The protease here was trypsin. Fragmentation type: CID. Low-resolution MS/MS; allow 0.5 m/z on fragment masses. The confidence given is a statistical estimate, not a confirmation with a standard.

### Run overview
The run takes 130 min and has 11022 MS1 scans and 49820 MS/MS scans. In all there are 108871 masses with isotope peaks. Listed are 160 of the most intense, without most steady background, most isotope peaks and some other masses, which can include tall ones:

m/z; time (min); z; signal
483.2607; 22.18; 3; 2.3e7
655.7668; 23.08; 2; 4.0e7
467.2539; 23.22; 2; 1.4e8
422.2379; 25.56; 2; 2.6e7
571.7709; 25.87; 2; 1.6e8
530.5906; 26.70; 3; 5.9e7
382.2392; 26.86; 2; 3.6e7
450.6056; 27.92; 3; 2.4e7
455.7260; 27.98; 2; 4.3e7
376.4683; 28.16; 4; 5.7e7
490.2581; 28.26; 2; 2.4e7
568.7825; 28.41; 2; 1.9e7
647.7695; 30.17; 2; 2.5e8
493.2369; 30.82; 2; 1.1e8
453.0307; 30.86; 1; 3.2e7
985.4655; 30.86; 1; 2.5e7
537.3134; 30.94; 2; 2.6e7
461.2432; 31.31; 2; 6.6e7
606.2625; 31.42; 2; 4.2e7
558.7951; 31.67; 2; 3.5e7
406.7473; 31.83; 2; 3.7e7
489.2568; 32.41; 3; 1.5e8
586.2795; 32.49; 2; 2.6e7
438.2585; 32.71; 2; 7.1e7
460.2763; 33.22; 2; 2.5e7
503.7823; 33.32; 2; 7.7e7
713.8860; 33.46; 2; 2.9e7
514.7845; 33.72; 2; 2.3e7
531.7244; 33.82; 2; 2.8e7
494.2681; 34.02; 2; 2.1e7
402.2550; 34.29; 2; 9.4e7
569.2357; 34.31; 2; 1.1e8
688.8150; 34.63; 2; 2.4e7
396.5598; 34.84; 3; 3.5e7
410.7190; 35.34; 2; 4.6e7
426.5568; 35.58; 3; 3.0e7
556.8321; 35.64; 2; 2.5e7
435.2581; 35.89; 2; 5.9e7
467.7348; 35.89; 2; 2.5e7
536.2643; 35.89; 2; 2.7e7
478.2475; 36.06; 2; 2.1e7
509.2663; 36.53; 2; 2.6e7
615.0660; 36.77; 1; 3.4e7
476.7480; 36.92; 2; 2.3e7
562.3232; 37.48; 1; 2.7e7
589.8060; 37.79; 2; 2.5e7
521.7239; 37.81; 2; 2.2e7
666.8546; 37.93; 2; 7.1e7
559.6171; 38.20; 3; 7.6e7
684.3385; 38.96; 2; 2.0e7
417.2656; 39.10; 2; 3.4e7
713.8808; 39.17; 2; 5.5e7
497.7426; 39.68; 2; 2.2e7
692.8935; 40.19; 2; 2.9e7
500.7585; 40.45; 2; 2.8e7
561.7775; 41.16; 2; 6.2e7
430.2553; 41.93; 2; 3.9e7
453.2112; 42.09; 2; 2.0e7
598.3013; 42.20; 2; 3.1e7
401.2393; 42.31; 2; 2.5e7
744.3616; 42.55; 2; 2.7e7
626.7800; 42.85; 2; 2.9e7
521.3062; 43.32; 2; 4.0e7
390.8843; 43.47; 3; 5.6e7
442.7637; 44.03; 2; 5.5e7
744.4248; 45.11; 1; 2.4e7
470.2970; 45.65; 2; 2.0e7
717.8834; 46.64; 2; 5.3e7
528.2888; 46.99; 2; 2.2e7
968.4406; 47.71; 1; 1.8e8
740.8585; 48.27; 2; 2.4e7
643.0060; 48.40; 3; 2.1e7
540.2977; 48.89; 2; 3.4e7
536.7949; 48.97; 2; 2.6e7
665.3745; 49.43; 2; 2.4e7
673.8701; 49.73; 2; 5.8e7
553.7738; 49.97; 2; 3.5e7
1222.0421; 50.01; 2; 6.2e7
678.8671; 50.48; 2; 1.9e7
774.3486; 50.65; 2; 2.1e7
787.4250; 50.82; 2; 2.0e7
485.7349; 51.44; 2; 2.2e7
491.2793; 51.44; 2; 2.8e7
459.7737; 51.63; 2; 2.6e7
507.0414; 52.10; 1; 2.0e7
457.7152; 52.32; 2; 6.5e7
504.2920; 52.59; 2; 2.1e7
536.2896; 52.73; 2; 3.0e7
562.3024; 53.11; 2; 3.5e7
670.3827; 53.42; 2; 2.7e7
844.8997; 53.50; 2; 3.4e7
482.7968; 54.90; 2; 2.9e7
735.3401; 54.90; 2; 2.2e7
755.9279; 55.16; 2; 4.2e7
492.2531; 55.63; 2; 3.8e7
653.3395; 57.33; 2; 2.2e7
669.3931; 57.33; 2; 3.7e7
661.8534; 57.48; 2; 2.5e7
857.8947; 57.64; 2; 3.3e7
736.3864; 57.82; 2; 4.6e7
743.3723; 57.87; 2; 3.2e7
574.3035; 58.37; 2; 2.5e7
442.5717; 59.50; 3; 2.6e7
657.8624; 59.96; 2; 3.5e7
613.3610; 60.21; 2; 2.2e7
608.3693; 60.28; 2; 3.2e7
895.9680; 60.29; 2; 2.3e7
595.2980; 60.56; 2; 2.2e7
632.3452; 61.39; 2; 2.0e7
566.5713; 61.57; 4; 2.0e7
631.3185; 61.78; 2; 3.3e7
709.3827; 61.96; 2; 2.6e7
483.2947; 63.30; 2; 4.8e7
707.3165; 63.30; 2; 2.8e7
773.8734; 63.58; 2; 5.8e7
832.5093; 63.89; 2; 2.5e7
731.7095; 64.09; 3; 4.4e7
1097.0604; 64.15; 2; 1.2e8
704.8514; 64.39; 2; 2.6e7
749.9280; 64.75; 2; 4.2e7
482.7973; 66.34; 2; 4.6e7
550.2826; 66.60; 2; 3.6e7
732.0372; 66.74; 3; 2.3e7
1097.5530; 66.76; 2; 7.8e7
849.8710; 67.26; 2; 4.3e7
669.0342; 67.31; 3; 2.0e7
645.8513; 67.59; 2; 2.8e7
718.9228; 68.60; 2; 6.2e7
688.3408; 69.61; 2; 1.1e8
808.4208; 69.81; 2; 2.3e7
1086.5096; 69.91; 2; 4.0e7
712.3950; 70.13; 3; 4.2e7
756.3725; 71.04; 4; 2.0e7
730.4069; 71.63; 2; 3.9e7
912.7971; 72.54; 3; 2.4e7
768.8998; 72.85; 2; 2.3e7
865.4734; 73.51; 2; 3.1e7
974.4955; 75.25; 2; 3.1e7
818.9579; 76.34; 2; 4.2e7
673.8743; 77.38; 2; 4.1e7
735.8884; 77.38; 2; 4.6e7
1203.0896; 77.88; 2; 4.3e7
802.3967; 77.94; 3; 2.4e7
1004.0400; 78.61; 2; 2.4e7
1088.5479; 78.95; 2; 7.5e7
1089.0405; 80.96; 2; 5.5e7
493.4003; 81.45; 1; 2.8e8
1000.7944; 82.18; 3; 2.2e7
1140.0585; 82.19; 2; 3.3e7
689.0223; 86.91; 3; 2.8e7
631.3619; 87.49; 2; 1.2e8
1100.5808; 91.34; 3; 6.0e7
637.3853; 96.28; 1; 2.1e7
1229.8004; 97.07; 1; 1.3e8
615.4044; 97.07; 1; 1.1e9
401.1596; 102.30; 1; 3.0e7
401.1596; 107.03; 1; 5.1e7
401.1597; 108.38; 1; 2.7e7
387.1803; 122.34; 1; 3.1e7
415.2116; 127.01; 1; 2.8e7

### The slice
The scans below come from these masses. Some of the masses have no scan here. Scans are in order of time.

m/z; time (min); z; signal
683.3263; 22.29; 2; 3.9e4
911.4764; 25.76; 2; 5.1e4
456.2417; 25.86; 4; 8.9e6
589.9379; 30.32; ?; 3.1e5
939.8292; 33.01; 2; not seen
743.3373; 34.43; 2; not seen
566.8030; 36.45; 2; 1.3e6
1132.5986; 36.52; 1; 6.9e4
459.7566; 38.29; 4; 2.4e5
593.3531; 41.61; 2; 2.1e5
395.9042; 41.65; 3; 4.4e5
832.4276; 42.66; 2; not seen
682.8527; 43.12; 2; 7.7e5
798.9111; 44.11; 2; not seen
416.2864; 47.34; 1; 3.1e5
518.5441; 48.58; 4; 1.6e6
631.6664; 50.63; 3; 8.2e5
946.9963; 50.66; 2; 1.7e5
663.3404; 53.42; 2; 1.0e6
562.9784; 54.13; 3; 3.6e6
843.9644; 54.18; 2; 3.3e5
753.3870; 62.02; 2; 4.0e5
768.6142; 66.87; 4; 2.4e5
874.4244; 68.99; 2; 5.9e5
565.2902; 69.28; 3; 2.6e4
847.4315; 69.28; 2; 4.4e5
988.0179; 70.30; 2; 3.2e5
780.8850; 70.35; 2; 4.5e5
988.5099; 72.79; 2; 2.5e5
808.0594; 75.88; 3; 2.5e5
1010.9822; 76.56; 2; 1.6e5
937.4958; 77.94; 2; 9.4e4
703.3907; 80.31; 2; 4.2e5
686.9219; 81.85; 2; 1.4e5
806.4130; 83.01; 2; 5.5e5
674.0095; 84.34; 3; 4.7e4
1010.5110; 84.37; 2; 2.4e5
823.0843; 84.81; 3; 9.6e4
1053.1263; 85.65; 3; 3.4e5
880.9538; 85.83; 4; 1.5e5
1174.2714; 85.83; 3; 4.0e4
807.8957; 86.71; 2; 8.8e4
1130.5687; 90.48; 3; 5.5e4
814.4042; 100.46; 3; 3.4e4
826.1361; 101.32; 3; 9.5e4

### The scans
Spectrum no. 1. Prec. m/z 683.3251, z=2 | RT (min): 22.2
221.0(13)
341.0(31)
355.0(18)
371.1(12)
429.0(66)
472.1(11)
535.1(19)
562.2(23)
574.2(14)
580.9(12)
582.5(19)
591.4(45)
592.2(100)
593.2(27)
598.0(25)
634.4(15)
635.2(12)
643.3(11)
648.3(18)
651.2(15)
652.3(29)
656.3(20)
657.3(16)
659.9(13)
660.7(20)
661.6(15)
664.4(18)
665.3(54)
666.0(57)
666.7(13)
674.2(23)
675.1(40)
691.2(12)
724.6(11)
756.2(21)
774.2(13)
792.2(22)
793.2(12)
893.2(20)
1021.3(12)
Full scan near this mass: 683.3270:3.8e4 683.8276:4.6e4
Peptide call: LAC[Carbamidomethyl]QTTVGSADSR
How sure: 99%
Peak annotations:
| m/z | ion |
|---|---|
| 592.2 | y(6) |
| 591.4 | y(11)^2 |
| 675.1 | b(6) |
| 593.2 | y(6)+i |
| 792.2 | y(8) |
| 756.2 | b(7)-H2O |
| 893.2 | y(9) |
| 535.1 | y(5) |
| 574.2 | b(5) |
| 774.2 | b(7) |
| 691.2 | y(7) |
| 793.2 | y(8)+i |
| 1021.3 | y(10) |

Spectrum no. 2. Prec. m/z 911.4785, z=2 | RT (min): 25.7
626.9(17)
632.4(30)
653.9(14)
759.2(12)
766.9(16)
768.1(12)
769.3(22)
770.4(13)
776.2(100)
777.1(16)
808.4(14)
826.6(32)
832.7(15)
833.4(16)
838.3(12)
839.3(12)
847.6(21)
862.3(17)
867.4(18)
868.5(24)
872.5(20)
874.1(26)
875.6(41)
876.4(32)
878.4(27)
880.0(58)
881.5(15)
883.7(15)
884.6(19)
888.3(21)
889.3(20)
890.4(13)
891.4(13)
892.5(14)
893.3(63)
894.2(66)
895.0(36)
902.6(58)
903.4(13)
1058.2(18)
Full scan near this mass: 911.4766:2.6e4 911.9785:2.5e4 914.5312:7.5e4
Peptide call: VATPEQAQEVHSELRK
How sure: 90%
Peak annotations:
| m/z | ion |
|---|---|
| 776.2 | y(13)^2 |
| 902.6 | prec-H2O^2 |
| 826.6 | y(14)^2 |
| 632.4 | y(5) |
| 868.5 | y(7) |
| 769.3 | y(6) |
| 808.4 | b(8)-NH3 |
| 770.4 | y(6)+i |

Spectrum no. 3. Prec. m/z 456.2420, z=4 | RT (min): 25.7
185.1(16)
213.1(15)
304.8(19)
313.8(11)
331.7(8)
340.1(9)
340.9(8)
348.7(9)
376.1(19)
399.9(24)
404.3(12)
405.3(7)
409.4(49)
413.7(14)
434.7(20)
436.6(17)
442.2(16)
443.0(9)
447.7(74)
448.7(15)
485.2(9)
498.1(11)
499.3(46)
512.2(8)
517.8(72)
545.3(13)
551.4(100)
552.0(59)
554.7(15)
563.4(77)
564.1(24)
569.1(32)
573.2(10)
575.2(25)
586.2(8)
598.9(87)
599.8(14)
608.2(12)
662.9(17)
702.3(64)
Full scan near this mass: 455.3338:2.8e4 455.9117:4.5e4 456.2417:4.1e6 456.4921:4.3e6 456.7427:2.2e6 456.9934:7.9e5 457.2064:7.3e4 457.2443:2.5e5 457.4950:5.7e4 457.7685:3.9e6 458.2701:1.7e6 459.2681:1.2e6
Peptide call: VATPEQAQEVHSELRK
How sure: 99%
Peak annotations:
| m/z | ion |
|---|---|
| 551.4 | y(14)^3 |
| 598.9 | y(10)^2 |
| 563.4 | y(9)^2 |
| 517.8 | y(13)^3 |
| 499.3 | y(8)^2 |
| 575.2 | y(15)^3 |
| 399.9 | y(10)^3 |
| 434.7 | y(7)^2 |
| 662.9 | y(11)^2 |
| 545.3 | y(4) |
| 404.3 | b(8)-H2O^2 |
| 608.2 | b(6)-H2O |
| 498.1 | b(5) |
| 512.2 | y(13)-NH3^3 |

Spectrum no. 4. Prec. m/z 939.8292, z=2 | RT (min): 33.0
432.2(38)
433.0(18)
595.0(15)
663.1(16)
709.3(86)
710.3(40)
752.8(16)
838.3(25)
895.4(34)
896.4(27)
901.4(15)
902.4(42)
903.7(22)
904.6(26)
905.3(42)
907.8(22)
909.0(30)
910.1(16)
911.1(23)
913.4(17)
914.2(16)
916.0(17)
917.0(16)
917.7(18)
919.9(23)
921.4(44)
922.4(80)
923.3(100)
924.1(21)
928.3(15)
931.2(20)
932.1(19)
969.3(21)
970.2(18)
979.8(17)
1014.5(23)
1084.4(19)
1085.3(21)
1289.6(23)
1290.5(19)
Peptide call: SC[Carbamidomethyl]DSC[Carbamidomethyl]ANN[Deamidated]MENYC[Carbamidomethyl]PR
How sure: 65%
Not ruled out: none of these 35%
Peak annotations:
| m/z | ion |
|---|---|
| 709.3 | y(5) |
| 710.3 | y(5)+i |
| 432.2 | y(3) |
| 838.3 | y(6) |
| 969.3 | y(7) |
| 1084.4 | y(8) |
| 663.1 | b(6)-H2O |

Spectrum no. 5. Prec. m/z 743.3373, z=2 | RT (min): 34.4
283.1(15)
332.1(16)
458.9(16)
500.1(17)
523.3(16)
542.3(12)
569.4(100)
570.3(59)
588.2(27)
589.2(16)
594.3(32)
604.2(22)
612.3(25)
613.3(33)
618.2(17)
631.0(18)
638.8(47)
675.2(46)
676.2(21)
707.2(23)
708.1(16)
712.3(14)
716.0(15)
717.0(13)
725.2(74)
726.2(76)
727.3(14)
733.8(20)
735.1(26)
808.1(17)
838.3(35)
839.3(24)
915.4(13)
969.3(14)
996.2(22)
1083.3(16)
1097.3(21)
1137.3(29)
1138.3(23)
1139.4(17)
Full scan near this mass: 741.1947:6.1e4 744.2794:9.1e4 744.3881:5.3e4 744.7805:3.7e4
Peptide call: PAYANMYGPTTGDK
How sure: 90%
Peak annotations:
| m/z | ion |
|---|---|
| 675.2 | y(7) |
| 838.3 | y(8) |
| 1137.3 | y(11)-NH3 |
| 735.1 | prec-NH3^2 |
| 839.3 | y(8)+i |
| 1138.3 | y(11)-NH3+i |
| 676.2 | y(7)+i |
| 631.0 | b(6)-NH3 |
| 618.2 | y(6) |
| 500.1 | b(5)-NH3 |
| 1083.3 | y(10) |
| 332.1 | b(3) |
| 969.3 | y(9) |
| 542.3 | y(10)^2 |

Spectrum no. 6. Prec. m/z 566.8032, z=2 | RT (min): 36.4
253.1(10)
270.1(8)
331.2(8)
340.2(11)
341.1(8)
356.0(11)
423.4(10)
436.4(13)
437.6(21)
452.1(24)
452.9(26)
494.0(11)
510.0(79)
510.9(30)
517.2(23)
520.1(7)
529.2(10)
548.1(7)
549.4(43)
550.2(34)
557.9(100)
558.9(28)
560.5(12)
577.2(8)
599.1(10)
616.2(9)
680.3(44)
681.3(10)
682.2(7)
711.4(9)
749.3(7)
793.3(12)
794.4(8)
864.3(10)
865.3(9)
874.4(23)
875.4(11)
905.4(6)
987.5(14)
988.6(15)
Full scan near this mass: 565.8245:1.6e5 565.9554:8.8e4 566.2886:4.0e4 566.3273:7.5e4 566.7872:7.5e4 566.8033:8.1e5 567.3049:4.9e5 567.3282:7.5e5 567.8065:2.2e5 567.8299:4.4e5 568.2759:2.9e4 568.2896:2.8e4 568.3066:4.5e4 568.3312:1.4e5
Peptide call: NPQLYGELAK
How sure: 99%
Peak annotations:
| m/z | ion |
|---|---|
| 557.9 | prec-H2O^2 |
| 510.0 | y(9)^2 |
| 680.3 | y(6) |
| 517.2 | y(5) |
| 793.3 | y(7) |
| 340.2 | b(3) |
| 599.1 | b(5)-NH3 |
| 681.3 | y(6)+i |
| 616.2 | b(5) |
| 331.2 | y(3) |

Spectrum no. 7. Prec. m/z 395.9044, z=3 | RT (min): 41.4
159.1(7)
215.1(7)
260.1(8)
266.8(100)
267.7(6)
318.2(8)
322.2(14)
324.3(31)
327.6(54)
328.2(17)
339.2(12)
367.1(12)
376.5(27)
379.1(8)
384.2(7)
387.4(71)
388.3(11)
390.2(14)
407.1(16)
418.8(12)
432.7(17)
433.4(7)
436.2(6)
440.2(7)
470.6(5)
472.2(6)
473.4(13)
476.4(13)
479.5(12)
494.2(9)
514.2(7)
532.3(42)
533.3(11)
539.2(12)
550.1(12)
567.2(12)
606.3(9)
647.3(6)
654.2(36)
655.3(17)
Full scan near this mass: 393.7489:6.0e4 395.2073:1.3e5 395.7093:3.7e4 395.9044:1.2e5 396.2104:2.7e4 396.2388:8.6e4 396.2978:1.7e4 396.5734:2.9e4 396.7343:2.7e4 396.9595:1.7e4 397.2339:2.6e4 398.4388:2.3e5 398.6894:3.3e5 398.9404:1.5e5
Peptide call: KPLTVDPIFR
How sure: 99%
Peak annotations:
| m/z | ion |
|---|---|
| 266.8 | y(4)^2 |
| 327.6 | b(6)^2 |
| 532.3 | y(4) |
| 654.2 | b(6) |
| 324.3 | y(5)^2 |
| 376.5 | b(7)^2 |
| 432.7 | b(8)^2 |
| 655.3 | b(6)+i |
| 322.2 | y(2) |
| 390.2 | prec-H2O^3 |
| 539.2 | b(5) |
| 339.2 | b(3) |
| 533.3 | y(4)+i |
| 440.2 | b(4) |
| 514.2 | y(4)-H2O |
| 647.3 | y(5) |

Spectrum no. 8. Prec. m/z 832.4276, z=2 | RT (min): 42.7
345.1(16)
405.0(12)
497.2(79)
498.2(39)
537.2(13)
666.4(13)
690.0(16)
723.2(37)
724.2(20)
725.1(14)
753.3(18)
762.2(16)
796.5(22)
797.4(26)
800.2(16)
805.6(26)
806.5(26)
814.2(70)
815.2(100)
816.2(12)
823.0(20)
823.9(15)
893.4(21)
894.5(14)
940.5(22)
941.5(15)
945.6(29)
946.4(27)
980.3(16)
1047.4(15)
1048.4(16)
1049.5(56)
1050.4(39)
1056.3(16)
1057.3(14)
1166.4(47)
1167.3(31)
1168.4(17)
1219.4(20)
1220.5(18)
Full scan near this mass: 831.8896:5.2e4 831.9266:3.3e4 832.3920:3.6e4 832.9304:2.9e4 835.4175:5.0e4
Peptide call: VAIITGGASGIGEC[Carbamidomethyl]TTR at M+1
How sure: 80%
Not ruled out: none of these 20%
Peak annotations:
| m/z | ion |
|---|---|
| 723.2 | y(6) |
| 940.5 | b(11) |
| 893.4 | y(8) |
| 724.2 | y(6)+i |
| 823.0 | prec-H2O^2 |
| 980.3 | y(9) |
| 941.5 | b(11)+i |
| 894.5 | y(8)+i |
| 537.2 | y(4) or b(6)-H2O |

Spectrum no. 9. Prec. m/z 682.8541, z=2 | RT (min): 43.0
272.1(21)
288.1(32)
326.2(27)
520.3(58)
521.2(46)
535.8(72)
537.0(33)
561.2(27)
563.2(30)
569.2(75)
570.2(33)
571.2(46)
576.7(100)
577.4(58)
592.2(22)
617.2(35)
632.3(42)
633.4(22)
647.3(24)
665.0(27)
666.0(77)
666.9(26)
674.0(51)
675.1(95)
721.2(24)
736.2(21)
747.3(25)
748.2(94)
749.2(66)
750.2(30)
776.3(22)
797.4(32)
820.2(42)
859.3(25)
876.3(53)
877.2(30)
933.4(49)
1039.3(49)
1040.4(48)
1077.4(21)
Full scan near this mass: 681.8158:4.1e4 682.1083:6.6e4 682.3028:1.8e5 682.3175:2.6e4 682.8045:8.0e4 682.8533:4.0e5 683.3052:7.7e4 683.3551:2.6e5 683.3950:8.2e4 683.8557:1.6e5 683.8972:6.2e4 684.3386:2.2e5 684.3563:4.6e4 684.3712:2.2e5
Peptide call: VLLYQGQC[Carbamidomethyl]DLR
How sure: 99%
Peak annotations:
| m/z | ion |
|---|---|
| 576.7 | y(9)^2 |
| 748.2 | y(6) |
| 520.3 | y(8)^2 |
| 876.3 | y(7) |
| 674.0 | prec-H2O^2 |
| 1039.3 | y(8) |
| 617.2 | b(5) |
| 288.1 | y(2) |
| 877.2 | y(7)+i |
| 563.2 | y(4) |
| 326.2 | b(3) |
| 859.3 | y(7)-NH3 |
| 1077.4 | b(9) |

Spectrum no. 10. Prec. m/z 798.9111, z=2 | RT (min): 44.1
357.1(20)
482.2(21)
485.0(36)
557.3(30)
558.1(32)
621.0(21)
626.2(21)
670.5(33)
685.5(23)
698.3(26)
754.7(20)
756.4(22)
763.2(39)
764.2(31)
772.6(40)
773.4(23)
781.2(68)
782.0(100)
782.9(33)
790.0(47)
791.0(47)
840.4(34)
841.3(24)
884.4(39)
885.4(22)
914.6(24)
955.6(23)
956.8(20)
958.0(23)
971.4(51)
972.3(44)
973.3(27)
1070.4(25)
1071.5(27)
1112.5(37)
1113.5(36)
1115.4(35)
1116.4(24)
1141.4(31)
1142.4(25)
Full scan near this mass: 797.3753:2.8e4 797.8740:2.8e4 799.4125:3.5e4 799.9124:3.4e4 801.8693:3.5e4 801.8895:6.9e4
Peptide call: NLEVAVMTQEHGLR
How sure: 99%
Peak annotations:
| m/z | ion |
|---|---|
| 971.4 | y(8) |
| 790.0 | prec-H2O^2 |
| 1115.4 | b(10) |
| 840.4 | y(7) |
| 1141.4 | y(10) |
| 1070.4 | y(9) |
| 1142.4 | y(10)+i |
| 1116.4 | b(10)+i |
| 685.5 | y(12)^2 |
| 482.2 | y(4) |
| 626.2 | b(6) |
| 621.0 | y(11)^2 |
| 357.1 | b(3) |

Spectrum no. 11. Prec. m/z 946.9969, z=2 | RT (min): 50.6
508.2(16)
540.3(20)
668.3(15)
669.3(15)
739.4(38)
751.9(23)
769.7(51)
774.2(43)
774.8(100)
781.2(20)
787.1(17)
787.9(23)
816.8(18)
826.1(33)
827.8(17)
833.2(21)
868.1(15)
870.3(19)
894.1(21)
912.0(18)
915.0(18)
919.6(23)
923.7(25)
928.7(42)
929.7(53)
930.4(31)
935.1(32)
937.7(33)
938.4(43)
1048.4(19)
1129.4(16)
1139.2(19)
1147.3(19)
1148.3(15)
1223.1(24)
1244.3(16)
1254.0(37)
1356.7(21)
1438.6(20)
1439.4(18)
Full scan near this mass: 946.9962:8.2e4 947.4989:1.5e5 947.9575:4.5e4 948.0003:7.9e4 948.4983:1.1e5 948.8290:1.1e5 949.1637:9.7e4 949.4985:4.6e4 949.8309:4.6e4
Peptide call: ELIVGKDDELLQTEYK
How sure: 99%
Peak annotations:
| m/z | ion |
|---|---|
| 769.7 | y(13)^2 |
| 826.1 | y(14)^2 |
| 937.7 | prec-H2O^2 |
| 894.1 | y(7) |
| 540.3 | y(4) |
| 781.2 | y(6) |
| 1438.6 | y(12) |
| 870.3 | b(8) |
| 1439.4 | y(12)+i |
| 668.3 | y(5) |

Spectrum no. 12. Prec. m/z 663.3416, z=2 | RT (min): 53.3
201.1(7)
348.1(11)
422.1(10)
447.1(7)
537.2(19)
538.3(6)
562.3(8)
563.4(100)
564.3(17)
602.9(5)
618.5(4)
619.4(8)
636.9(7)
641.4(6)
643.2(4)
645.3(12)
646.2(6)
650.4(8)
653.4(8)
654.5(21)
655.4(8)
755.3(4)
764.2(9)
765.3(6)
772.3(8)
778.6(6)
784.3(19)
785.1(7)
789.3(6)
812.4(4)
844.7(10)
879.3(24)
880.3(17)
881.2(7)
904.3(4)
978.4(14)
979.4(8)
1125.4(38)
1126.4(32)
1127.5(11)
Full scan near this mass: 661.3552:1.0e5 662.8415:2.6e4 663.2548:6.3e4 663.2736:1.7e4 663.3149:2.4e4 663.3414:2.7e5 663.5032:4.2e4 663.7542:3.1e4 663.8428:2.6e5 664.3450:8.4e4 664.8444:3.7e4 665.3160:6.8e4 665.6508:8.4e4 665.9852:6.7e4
Peptide call: TVFVDNIDFQK
How sure: 99%
Peak annotations:
| m/z | ion |
|---|---|
| 563.4 | y(9)^2 |
| 1125.4 | y(9) |
| 1126.4 | y(9)+i |
| 879.3 | y(7) |
| 654.5 | prec-H2O^2 |
| 537.2 | y(4) |
| 880.3 | y(7)+i |
| 978.4 | y(8) |
| 348.1 | b(3) |
| 422.1 | y(3) |
| 764.2 | y(6) |
| 772.3 | b(7)-NH3 |
| 562.3 | b(5) |
| 979.4 | y(8)+i |
| 650.4 | y(5) |
| 447.1 | b(4) |
| 201.1 | b(2) |
| 789.3 | b(7) |
| 538.3 | y(4)+i |
| 765.3 | y(6)+i |
| 904.3 | b(8) |

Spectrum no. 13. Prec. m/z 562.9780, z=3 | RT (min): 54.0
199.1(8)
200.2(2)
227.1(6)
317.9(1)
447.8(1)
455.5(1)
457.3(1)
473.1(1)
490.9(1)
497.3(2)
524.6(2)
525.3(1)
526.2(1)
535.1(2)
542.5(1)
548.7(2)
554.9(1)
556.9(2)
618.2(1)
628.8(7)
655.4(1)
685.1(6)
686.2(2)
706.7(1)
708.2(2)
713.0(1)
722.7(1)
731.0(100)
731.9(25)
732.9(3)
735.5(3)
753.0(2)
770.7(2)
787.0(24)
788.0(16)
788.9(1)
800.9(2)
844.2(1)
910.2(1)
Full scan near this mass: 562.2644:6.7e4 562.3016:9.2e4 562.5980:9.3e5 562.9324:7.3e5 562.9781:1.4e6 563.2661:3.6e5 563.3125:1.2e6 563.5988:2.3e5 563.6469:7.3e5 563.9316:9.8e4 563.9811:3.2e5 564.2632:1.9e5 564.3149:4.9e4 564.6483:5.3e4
Peptide call: IIGFIHYGPAGVVTDK
How sure: 90%
Peak annotations:
| m/z | ion |
|---|---|
| 731.0 | y(14)^2 |
| 199.1 | a(2) |
| 628.8 | y(12)^2 |
| 227.1 | b(2) |

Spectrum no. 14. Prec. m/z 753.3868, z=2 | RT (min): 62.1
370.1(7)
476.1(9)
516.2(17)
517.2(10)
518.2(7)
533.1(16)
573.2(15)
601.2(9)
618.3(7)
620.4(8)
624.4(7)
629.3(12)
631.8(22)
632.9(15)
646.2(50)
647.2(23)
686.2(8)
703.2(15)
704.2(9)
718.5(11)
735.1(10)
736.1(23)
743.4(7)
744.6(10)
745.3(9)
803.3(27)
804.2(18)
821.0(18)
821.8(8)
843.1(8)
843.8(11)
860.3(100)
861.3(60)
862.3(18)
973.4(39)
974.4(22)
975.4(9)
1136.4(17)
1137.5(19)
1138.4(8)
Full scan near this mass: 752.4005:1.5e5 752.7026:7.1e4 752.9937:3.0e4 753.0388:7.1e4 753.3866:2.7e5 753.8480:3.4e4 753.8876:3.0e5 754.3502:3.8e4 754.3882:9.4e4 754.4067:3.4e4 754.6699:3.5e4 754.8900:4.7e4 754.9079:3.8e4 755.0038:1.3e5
Peptide call: AGLQYLGPELDAMK
How sure: 90%
Peak annotations:
| m/z | ion |
|---|---|
| 860.3 | y(8) |
| 861.3 | y(8)+i |
| 646.2 | b(6) |
| 973.4 | y(9) |
| 803.3 | y(7) |
| 647.2 | b(6)+i |
| 974.4 | y(9)+i |
| 804.2 | y(7)+i |
| 1136.4 | y(10) |
| 516.2 | b(5)-NH3 |
| 533.1 | b(5) |
| 703.2 | b(7) |
| 629.3 | b(6)-NH3 |
| 744.6 | prec-H2O^2 |
| 704.2 | b(7)+i |
| 686.2 | b(7)-NH3 |
| 618.3 | a(6) |
| 370.1 | b(4) |

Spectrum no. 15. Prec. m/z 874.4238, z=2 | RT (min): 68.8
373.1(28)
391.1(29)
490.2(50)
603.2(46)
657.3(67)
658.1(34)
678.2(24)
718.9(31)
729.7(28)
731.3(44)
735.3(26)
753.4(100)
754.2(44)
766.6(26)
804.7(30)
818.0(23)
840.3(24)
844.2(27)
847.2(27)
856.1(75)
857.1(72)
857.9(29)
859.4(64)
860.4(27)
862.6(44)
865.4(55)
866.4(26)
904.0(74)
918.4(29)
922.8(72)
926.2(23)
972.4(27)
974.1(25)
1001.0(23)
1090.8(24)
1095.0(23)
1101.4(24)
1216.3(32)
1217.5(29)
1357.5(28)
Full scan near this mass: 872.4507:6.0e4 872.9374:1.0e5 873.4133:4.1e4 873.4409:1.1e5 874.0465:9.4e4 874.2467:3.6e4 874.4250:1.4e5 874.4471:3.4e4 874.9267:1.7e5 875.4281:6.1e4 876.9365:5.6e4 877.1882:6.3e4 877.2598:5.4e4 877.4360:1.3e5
Peptide call: LETGMDELQQIVEDK
How sure: 99%
Peak annotations:
| m/z | ion |
|---|---|
| 753.4 | y(13)^2 |
| 859.4 | y(7) |
| 865.4 | prec-H2O^2 |
| 490.2 | y(4) |
| 603.2 | y(5) |
| 731.3 | y(6) |
| 1216.3 | y(10) |
| 391.1 | y(3) |
| 1217.5 | y(10)+i |
| 373.1 | a(4) |
| 1357.5 | b(12) |
| 972.4 | y(8) |
| 860.4 | y(7)+i |
| 1101.4 | y(9) |
| 818.0 | y(14)^2 |

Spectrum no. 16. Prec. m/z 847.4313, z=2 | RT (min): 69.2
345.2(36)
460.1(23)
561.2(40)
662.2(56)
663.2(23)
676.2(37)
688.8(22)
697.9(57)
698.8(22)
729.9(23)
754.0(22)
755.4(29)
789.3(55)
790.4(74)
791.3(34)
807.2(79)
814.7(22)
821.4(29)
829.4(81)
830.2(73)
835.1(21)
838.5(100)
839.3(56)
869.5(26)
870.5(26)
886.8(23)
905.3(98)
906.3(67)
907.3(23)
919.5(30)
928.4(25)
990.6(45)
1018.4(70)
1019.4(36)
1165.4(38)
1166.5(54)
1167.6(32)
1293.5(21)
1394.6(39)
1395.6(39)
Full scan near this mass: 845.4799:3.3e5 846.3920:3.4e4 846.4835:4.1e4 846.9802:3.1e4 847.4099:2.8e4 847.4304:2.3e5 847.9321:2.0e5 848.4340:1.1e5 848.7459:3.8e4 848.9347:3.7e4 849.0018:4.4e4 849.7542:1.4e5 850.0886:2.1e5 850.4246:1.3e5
Peptide call: IWTQFLDQTTDGLR
How sure: 99%
Peak annotations:
| m/z | ion |
|---|---|
| 838.5 | prec-H2O^2 |
| 905.3 | y(8) |
| 790.4 | y(7) |
| 1018.4 | y(9) |
| 906.3 | y(8)+i |
| 697.9 | y(12)^2 |
| 662.2 | y(6) |
| 789.3 | b(6) |
| 561.2 | y(5) |
| 1394.6 | y(12) |
| 1395.6 | y(12)+i |
| 1165.4 | y(10) |
| 676.2 | b(5) |
| 345.2 | y(3) |
| 1019.4 | y(9)+i |
| 791.3 | y(7)+i |
| 460.1 | y(4) |
| 663.2 | y(6)+i |
| 688.8 | y(12)-H2O^2 |
| 1293.5 | y(11) |

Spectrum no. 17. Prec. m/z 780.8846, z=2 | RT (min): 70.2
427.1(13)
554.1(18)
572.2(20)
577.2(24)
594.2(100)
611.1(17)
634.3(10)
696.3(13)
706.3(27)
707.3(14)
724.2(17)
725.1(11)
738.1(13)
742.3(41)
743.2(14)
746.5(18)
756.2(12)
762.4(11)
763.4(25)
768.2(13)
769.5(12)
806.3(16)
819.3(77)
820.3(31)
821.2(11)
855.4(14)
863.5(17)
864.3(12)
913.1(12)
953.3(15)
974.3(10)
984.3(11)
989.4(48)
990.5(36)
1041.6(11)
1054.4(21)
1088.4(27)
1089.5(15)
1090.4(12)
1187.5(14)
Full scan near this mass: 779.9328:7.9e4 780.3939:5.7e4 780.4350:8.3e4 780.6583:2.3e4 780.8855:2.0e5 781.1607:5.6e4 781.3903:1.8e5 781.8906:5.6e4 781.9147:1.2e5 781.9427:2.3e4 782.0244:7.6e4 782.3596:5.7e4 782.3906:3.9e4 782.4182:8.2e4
Peptide call: EDDIVGILESDDIK
How sure: 90%
Peak annotations:
| m/z | ion |
|---|---|
| 819.3 | y(7) |
| 989.4 | y(9) |
| 742.3 | b(7) |
| 990.5 | y(9)+i |
| 820.3 | y(7)+i |
| 1088.4 | y(10) |
| 706.3 | y(6) |
| 577.2 | y(5) |
| 572.2 | b(5) |
| 554.1 | b(5)-H2O |
| 724.2 | b(7)-H2O |
| 1089.5 | y(10)+i |
| 707.3 | y(6)+i |
| 743.2 | b(7)+i |
| 855.4 | b(8) |
| 984.3 | b(9) |

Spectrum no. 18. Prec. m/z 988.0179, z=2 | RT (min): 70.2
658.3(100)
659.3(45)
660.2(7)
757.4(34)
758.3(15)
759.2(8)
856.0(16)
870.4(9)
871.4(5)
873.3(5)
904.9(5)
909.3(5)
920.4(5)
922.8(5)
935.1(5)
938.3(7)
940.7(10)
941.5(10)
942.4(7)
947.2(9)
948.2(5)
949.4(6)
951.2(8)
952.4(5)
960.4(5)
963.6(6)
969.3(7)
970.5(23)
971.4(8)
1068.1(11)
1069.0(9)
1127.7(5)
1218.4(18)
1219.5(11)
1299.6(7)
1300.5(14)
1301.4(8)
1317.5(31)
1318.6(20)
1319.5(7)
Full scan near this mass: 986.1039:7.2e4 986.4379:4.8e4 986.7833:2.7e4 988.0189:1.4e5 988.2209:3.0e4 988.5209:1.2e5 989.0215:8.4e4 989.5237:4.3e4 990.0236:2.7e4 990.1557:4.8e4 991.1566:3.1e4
Peptide call: IWVYNGDADAIVPLTATR
How sure: 90%
Peak annotations:
| m/z | ion |
|---|---|
| 658.3 | y(6) |
| 659.3 | y(6)+i |
| 757.4 | y(7) |
| 1317.5 | b(12) |
| 1318.6 | b(12)+i |
| 1218.4 | b(11) |
| 758.3 | y(7)+i |
| 1300.5 | b(12)-NH3 |
| 1219.5 | b(11)+i |
| 941.5 | y(9) |
| 870.4 | y(8) |
| 1301.4 | b(12)-NH3+i |
| 942.4 | y(9)+i |
| 871.4 | y(8)+i |

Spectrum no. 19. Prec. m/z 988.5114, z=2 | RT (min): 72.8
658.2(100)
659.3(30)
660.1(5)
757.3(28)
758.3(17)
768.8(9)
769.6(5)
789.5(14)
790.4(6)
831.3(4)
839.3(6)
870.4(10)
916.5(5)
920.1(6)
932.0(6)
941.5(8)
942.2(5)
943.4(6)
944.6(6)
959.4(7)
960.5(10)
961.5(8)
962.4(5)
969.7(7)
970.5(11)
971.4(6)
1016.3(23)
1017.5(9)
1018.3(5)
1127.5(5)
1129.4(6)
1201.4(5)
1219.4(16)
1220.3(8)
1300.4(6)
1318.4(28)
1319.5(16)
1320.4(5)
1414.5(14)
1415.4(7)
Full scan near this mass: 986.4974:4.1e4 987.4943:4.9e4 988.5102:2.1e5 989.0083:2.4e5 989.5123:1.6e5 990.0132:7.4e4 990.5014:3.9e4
Against scan 18, the neutral mass is about 0.99 Da heavier. Shared peaks include that scan's y(6), y(7), y(8) and y(9).
Peptide call: IWVYN[Deamidated]GDADAIVPLTATR
How sure: 95%
Peak annotations:
| m/z | ion |
|---|---|
| 658.2 | y(6) |
| 659.3 | y(6)+i |
| 1318.4 | b(12) |
| 757.3 | y(7) |
| 758.3 | y(7)+i |
| 1219.4 | b(11) |
| 1319.5 | b(12)+i |
| 1414.5 | y(14) |
| 789.5 | y(15)^2 |
| 870.4 | y(8) |
| 1220.3 | b(11)+i |
| 941.5 | y(9) |
| 1300.4 | b(12)-H2O |
| 920.1 | b(8) |
| 932.0 | y(17)^2 |
| 1201.4 | b(11)-H2O |
| 1127.5 | y(11) |
| 831.3 | b(7)-H2O |

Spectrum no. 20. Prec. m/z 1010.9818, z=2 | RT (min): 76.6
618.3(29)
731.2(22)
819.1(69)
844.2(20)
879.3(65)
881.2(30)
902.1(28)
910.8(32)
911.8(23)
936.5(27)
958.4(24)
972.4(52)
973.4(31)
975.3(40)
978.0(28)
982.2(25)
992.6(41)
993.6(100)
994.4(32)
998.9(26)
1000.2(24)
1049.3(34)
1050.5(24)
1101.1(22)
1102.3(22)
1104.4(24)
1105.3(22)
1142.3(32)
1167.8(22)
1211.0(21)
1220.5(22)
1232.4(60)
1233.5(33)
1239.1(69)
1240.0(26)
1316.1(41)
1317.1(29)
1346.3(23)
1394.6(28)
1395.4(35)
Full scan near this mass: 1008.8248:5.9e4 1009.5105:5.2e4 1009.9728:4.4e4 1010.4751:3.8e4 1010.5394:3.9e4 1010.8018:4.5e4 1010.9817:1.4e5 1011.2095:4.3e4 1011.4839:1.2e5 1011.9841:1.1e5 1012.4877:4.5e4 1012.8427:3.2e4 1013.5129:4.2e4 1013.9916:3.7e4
Peptide call: SIGEEC[Carbamidomethyl]IQEDELMNLLK
How sure: 90%
Peak annotations:
| m/z | ion |
|---|---|
| 1232.4 | y(10) |
| 975.3 | y(8) |
| 1233.5 | y(10)+i |
| 910.8 | y(15)^2 |
| 618.3 | y(5) |
| 958.4 | y(8)-NH3 or y(16)-H2O^2 |
| 1104.4 | y(9) |
| 731.2 | y(6) |

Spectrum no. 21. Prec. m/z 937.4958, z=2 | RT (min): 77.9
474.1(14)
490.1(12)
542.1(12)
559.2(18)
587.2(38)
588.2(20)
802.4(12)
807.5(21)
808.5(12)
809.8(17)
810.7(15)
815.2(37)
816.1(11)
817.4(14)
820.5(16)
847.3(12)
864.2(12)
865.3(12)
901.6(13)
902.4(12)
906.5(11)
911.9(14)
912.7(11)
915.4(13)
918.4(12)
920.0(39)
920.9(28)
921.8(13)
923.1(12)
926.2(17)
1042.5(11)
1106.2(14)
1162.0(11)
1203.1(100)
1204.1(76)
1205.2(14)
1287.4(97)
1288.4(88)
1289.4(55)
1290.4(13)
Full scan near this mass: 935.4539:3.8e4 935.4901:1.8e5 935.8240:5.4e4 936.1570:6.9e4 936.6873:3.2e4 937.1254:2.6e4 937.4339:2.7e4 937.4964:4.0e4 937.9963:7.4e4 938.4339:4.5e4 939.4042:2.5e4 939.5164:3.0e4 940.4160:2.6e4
Peptide call: IFVGGLPYYFTEAQIR
How sure: 90%
Peak annotations:
| m/z | ion |
|---|---|
| 1287.4 | y(10) |
| 1288.4 | y(10)+i |
| 587.2 | b(6) |
| 807.5 | y(14)^2 |
| 588.2 | b(6)+i |
| 559.2 | a(6) |
| 474.1 | b(5) |
| 864.2 | y(7) |
| 847.3 | b(8) or y(7)-NH3 |

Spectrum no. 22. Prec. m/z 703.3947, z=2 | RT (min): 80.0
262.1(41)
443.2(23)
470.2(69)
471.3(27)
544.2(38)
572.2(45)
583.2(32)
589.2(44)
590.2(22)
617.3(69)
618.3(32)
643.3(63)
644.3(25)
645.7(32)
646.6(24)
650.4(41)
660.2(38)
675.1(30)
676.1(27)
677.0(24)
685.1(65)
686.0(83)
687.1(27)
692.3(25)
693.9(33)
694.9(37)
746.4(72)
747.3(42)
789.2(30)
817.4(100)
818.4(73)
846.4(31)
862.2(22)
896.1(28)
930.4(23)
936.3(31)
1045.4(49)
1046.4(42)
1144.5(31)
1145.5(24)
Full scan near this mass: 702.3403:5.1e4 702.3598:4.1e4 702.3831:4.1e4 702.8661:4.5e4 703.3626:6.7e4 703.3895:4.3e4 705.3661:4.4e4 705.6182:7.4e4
Peptide call: FNVDLAEFPLLK
How sure: 90%
Peak annotations:
| m/z | ion |
|---|---|
| 817.4 | y(7) |
| 746.4 | y(6) |
| 617.3 | y(5) |
| 470.2 | y(4) |
| 1045.4 | y(9) |
| 589.2 | b(5) |
| 747.3 | y(6)+i |
| 262.1 | b(2) |
| 660.2 | b(6) |
| 618.3 | y(5)+i |
| 936.3 | b(8) |
| 1144.5 | y(10) |
| 789.2 | b(7) |
| 471.3 | y(4)+i |
| 1145.5 | y(10)+i |
| 930.4 | y(8) |
| 590.2 | b(5)+i |

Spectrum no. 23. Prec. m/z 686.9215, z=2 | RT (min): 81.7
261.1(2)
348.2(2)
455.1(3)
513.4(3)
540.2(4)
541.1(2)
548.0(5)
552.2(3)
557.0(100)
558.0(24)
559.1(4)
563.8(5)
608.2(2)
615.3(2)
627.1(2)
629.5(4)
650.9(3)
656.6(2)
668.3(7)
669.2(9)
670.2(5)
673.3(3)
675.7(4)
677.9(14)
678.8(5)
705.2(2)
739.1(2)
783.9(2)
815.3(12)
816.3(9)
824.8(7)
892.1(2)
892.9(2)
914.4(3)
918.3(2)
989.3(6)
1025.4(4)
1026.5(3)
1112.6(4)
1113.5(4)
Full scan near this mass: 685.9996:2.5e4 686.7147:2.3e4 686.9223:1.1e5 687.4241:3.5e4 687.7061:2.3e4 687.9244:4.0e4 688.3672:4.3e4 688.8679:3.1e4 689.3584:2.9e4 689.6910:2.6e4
Peptide call: IFPTVFPALLVR
How sure: 90%
Peak annotations:
| m/z | ion |
|---|---|
| 557.0 | y(10)^2 |
| 677.9 | prec-H2O^2 |
| 815.3 | y(7) |
| 668.3 | y(6) |
| 1112.6 | y(10) |
| 540.2 | b(5)-H2O |
| 1113.5 | y(10)+i |
| 914.4 | y(8) |
| 705.2 | b(6) |
| 261.1 | b(2) |

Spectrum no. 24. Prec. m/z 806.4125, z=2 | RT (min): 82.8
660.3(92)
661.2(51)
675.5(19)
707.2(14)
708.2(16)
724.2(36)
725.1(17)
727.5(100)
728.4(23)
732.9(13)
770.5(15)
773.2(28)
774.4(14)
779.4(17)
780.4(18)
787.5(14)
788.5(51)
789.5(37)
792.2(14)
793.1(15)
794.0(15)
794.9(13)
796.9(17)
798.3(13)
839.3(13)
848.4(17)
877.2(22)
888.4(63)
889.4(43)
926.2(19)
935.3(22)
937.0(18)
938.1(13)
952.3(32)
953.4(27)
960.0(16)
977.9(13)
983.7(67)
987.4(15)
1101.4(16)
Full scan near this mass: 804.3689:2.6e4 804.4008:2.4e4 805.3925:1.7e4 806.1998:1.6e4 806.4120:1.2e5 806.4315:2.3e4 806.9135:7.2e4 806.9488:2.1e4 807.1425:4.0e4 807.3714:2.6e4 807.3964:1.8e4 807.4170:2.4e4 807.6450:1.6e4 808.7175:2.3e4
Peptide call: FDFTNVDLPQFLR
How sure: 99%
Peak annotations:
| m/z | ion |
|---|---|
| 660.3 | y(5) |
| 888.4 | y(7) |
| 661.2 | y(5)+i |
| 889.4 | y(7)+i |
| 724.2 | b(6) |
| 952.3 | b(8) |
| 773.2 | y(6) |
| 935.3 | b(8)-NH3 |
| 725.1 | b(6)+i |
| 1101.4 | y(9) |
| 987.4 | y(8) |
| 774.4 | y(6)+i |
| 707.2 | b(6)-NH3 |
| 839.3 | b(7) |
| 732.9 | y(12)^2 |

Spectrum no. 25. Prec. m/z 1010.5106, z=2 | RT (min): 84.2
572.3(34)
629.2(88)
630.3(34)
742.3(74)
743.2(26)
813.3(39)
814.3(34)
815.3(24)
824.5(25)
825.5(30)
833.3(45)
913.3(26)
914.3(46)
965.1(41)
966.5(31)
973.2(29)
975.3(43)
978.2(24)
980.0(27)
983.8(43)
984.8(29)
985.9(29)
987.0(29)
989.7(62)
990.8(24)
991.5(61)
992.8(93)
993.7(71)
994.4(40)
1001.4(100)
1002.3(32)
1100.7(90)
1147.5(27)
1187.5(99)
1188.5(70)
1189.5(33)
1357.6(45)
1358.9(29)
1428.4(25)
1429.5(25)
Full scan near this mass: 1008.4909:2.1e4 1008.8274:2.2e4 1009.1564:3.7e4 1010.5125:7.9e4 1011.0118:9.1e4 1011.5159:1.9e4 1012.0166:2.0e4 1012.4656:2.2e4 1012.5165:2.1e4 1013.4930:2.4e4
Peptide call: YLDSLAGLWSTALGGNEPR
How sure: 99%
Peak annotations:
| m/z | ion |
|---|---|
| 1187.5 | y(11) |
| 629.2 | y(6) |
| 742.3 | y(7) |
| 1188.5 | y(11)+i |
| 914.3 | y(9) |
| 1357.6 | y(13) |
| 833.3 | b(8) |
| 813.3 | y(8) |
| 572.3 | y(5) |
| 630.3 | y(6)+i |
| 743.2 | y(7)+i |

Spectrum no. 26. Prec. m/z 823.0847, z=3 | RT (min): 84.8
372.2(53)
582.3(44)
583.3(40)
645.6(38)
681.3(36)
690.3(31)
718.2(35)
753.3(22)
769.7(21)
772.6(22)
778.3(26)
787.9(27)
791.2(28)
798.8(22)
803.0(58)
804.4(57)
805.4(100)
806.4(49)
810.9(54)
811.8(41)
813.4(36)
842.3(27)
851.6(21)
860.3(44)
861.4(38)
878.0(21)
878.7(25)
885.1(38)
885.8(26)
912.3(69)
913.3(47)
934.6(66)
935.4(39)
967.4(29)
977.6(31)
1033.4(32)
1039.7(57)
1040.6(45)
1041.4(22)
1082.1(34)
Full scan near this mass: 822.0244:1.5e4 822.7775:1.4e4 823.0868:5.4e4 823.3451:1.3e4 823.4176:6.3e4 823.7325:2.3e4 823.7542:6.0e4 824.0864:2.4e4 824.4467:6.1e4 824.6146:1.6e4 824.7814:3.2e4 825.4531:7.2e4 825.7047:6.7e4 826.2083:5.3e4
Peptide call: VPEGWDEVPVSIADLGGTEIDLR
How sure: 60%
Not ruled out: none of these 40%
Peak annotations:
| m/z | ion |
|---|---|
| 912.3 | b(8) |
| 804.4 | b(15)^2 |
| 913.3 | b(8)+i |
| 860.3 | y(8) |
| 813.4 | b(7) |
| 1033.4 | b(20)^2 |
| 690.3 | b(13)^2 |
| 967.4 | b(19)-H2O^2 |
| 842.3 | y(8)-H2O |
| 778.3 | y(15)^2 |
| 769.7 | y(15)-H2O^2 or y(15)-NH3^2 |

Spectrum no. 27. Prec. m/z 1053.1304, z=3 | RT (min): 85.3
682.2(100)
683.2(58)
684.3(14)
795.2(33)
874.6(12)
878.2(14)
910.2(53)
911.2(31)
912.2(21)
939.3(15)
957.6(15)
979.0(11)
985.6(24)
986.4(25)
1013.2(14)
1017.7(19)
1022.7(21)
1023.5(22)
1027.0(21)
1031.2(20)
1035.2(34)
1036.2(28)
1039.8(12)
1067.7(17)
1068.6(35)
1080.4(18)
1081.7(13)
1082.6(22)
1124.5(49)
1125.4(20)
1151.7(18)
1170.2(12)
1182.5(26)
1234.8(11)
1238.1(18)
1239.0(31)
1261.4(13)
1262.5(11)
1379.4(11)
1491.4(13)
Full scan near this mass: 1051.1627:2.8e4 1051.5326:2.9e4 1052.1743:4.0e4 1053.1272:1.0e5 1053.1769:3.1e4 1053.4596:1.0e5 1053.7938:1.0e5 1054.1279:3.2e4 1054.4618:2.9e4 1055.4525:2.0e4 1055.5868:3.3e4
Peptide call: QEVEC[Carbamidomethyl]PDDQYILDAAEEAGIDLPYSC[Carbamidomethyl]R at M+1
How sure: 55%
Not ruled out: none of these 45%
Peak annotations:
| m/z | ion |
|---|---|
| 682.2 | y(5) |
| 683.2 | y(5)+i |
| 910.2 | y(7) |
| 1124.5 | b(20)^2 |
| 795.2 | y(6) |
| 911.2 | y(7)+i |
| 1023.5 | y(8) |
| 1080.4 | y(9) |
| 1238.1 | b(22)^2 |
| 1067.7 | b(19)^2 |
| 939.3 | b(16)^2 |
| 874.6 | b(15)^2 |

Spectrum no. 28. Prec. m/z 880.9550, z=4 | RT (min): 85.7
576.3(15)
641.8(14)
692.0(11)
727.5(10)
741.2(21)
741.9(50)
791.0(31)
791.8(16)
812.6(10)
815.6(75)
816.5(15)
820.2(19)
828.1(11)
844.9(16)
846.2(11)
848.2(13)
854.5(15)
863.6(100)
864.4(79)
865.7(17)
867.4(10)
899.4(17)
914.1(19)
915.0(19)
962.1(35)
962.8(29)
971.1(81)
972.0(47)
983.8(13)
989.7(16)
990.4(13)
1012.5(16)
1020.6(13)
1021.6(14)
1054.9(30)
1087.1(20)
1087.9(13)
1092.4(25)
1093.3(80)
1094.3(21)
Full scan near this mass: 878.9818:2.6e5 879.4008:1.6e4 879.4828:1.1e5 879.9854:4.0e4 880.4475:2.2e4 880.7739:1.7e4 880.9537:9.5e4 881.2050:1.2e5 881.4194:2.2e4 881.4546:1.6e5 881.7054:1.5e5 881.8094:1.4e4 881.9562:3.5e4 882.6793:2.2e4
Peptide call: MNPLVSVLHLYDVVNTPGVTADISHMDTGAVVR
How sure: 90%
Peak annotations:
| m/z | ion |
|---|---|
| 863.6 | y(17)^2 |
| 971.1 | y(19)^2 |
| 791.0 | b(14)^2 |
| 914.1 | y(18)^2 |
| 989.7 | y(28)^3 |
| 854.5 | b(8) |
| 848.2 | b(15)^2 or y(8) |
| 1020.6 | y(20)^2 |
| 692.0 | b(12)^2 |

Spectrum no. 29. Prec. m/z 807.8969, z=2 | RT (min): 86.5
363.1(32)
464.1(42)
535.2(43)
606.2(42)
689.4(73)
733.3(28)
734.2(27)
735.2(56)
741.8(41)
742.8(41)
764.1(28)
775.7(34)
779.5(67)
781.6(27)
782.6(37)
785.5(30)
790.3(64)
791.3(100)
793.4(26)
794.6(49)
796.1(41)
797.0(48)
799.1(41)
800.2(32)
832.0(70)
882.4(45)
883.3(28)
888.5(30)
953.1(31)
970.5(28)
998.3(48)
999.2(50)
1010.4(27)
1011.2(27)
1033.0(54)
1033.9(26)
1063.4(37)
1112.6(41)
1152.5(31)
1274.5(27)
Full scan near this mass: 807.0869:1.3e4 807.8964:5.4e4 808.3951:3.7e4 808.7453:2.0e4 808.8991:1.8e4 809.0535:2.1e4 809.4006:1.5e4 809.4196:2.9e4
Peptide call: ELVYDLFEAATGMR
How sure: 90%
Peak annotations:
| m/z | ion |
|---|---|
| 735.2 | y(7) |
| 882.4 | y(8) |
| 535.2 | y(5) |
| 606.2 | y(6) |
| 464.1 | y(4) |
| 799.1 | prec-H2O^2 |
| 363.1 | y(3) |
| 733.3 | b(6) |
| 883.3 | y(8)+i |

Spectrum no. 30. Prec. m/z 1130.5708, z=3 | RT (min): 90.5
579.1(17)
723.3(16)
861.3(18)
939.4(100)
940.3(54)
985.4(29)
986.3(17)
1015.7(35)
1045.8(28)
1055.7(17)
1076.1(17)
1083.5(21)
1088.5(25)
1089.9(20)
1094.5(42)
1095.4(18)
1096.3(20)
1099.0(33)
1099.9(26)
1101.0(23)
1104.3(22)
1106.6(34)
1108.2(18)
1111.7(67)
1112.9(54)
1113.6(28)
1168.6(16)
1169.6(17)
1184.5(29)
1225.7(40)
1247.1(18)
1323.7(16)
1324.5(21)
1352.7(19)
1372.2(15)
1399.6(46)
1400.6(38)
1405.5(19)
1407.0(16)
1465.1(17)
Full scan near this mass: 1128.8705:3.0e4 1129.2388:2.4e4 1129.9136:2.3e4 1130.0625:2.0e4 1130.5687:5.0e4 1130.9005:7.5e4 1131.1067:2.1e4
Peptide call: WNYDPPLVGEEASGVLSEDYDIPTPLIISAK at M+1
How sure: 60%
Not ruled out: none of these 40%
Peak annotations:
| m/z | ion |
|---|---|
| 939.4 | y(9) |
| 1111.7 | b(20)^2 |
| 940.3 | y(9)+i |
| 1225.7 | b(22)^2 |
| 985.4 | b(8) |
| 1324.5 | b(24)^2 |
| 986.3 | b(8)+i |
| 579.1 | b(4) |

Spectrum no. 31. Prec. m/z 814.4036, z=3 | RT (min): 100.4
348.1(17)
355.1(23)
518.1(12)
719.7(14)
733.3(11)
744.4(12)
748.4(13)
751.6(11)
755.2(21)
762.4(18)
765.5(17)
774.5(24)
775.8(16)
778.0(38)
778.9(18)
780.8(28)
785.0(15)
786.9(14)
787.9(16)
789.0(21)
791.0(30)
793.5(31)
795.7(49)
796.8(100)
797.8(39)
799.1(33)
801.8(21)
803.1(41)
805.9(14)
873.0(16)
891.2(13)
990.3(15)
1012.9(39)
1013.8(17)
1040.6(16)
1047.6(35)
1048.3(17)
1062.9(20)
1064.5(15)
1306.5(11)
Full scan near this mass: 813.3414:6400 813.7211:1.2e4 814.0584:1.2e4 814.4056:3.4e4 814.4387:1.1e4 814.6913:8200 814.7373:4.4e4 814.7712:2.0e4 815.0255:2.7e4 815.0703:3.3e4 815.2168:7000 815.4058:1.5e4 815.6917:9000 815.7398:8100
Peptide call: AVFQAYIEAAEIMLEEDVASNK
How sure: 90%
Peak annotations:
| m/z | ion |
|---|---|
| 1047.6 | b(19)^2 |
| 793.5 | b(7) |
| 1062.9 | y(19)^2 |
| 762.4 | y(7) |
| 348.1 | y(3) |
| 765.5 | a(7) |
| 1064.5 | b(10) |
| 719.7 | b(13)^2 |
| 744.4 | y(7)-H2O |
| 751.6 | y(14)-H2O^2 |

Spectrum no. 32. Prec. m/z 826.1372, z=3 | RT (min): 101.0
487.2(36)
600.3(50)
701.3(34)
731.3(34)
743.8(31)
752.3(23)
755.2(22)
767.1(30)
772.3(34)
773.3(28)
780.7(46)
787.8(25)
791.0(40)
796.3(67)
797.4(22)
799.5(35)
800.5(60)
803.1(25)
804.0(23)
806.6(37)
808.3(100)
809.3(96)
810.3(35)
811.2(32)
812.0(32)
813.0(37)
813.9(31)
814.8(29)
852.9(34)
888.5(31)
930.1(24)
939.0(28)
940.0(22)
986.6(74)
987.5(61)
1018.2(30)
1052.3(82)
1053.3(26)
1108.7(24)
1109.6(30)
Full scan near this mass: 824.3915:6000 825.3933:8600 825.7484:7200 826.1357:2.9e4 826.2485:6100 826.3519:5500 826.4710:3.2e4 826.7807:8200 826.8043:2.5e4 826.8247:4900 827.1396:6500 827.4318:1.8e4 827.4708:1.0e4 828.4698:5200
Peptide call: [Gln->pyro-Glu]-QKPLLIVAEDVDSEALATLILNK
How sure: 90%
Peak annotations:
| m/z | ion |
|---|---|
| 1052.3 | b(20)^2 |
| 796.3 | b(15)^2 |
| 600.3 | y(5) |
| 487.2 | y(4) |
| 701.3 | y(6) |
| 772.3 | y(7) |
| 852.9 | b(16)^2 |
| 888.5 | b(17)^2 |
| 939.0 | b(18)^2 |
| 787.8 | b(15)-NH3^2 or b(15)-H2O^2 |
| 1108.7 | b(21)^2 |
| 930.1 | b(18)-H2O^2 |
| 752.3 | b(14)-NH3^2 or b(14)-H2O^2 |
| 755.2 | y(7)-NH3 |

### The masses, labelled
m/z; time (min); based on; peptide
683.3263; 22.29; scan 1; LAC[Carbamidomethyl]QTTVGSADSR
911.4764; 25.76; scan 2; VATPEQAQEVHSELRK
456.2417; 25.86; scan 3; VATPEQAQEVHSELRK
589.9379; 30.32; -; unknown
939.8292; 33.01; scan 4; SC[Carbamidomethyl]DSC[Carbamidomethyl]ANN[Deamidated]MENYC[Carbamidomethyl]PR (uncertain)
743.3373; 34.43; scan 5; PAYANMYGPTTGDK
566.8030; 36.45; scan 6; NPQLYGELAK
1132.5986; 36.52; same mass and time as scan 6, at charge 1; NPQLYGELAK
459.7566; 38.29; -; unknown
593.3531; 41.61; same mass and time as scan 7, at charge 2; KPLTVDPIFR
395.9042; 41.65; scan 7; KPLTVDPIFR
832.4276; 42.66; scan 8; VAIITGGASGIGEC[Carbamidomethyl]TTR at M+1 (uncertain)
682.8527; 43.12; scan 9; VLLYQGQC[Carbamidomethyl]DLR
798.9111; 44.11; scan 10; NLEVAVMTQEHGLR
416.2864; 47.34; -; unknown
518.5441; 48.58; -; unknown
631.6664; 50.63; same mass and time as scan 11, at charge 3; ELIVGKDDELLQTEYK
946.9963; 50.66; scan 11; ELIVGKDDELLQTEYK
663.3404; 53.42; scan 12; TVFVDNIDFQK
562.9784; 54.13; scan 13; IIGFIHYGPAGVVTDK
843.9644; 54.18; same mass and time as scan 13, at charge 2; IIGFIHYGPAGVVTDK
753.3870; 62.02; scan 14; AGLQYLGPELDAMK
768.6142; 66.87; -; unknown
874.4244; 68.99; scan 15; LETGMDELQQIVEDK
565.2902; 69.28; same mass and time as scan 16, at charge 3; IWTQFLDQTTDGLR
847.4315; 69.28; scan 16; IWTQFLDQTTDGLR
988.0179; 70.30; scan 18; IWVYNGDADAIVPLTATR
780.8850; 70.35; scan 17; EDDIVGILESDDIK
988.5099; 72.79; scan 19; IWVYN[Deamidated]GDADAIVPLTATR
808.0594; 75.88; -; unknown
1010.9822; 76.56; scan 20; SIGEEC[Carbamidomethyl]IQEDELMNLLK
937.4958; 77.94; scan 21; IFVGGLPYYFTEAQIR
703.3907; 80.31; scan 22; FNVDLAEFPLLK
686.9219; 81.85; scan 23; IFPTVFPALLVR
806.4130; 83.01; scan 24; FDFTNVDLPQFLR
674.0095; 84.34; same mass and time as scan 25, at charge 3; YLDSLAGLWSTALGGNEPR
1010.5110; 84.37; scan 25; YLDSLAGLWSTALGGNEPR
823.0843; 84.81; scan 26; VPEGWDEVPVSIADLGGTEIDLR (uncertain)
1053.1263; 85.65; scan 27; QEVEC[Carbamidomethyl]PDDQYILDAAEEAGIDLPYSC[Carbamidomethyl]R at M+1 (uncertain)
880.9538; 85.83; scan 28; MNPLVSVLHLYDVVNTPGVTADISHMDTGAVVR
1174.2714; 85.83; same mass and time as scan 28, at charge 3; MNPLVSVLHLYDVVNTPGVTADISHMDTGAVVR
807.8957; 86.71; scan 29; ELVYDLFEAATGMR
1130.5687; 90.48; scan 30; WNYDPPLVGEEASGVLSEDYDIPTPLIISAK at M+1 (uncertain)
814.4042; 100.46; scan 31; AVFQAYIEAAEIMLEEDVASNK
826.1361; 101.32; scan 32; [Gln->pyro-Glu]-QKPLLIVAEDVDSEALATLILNK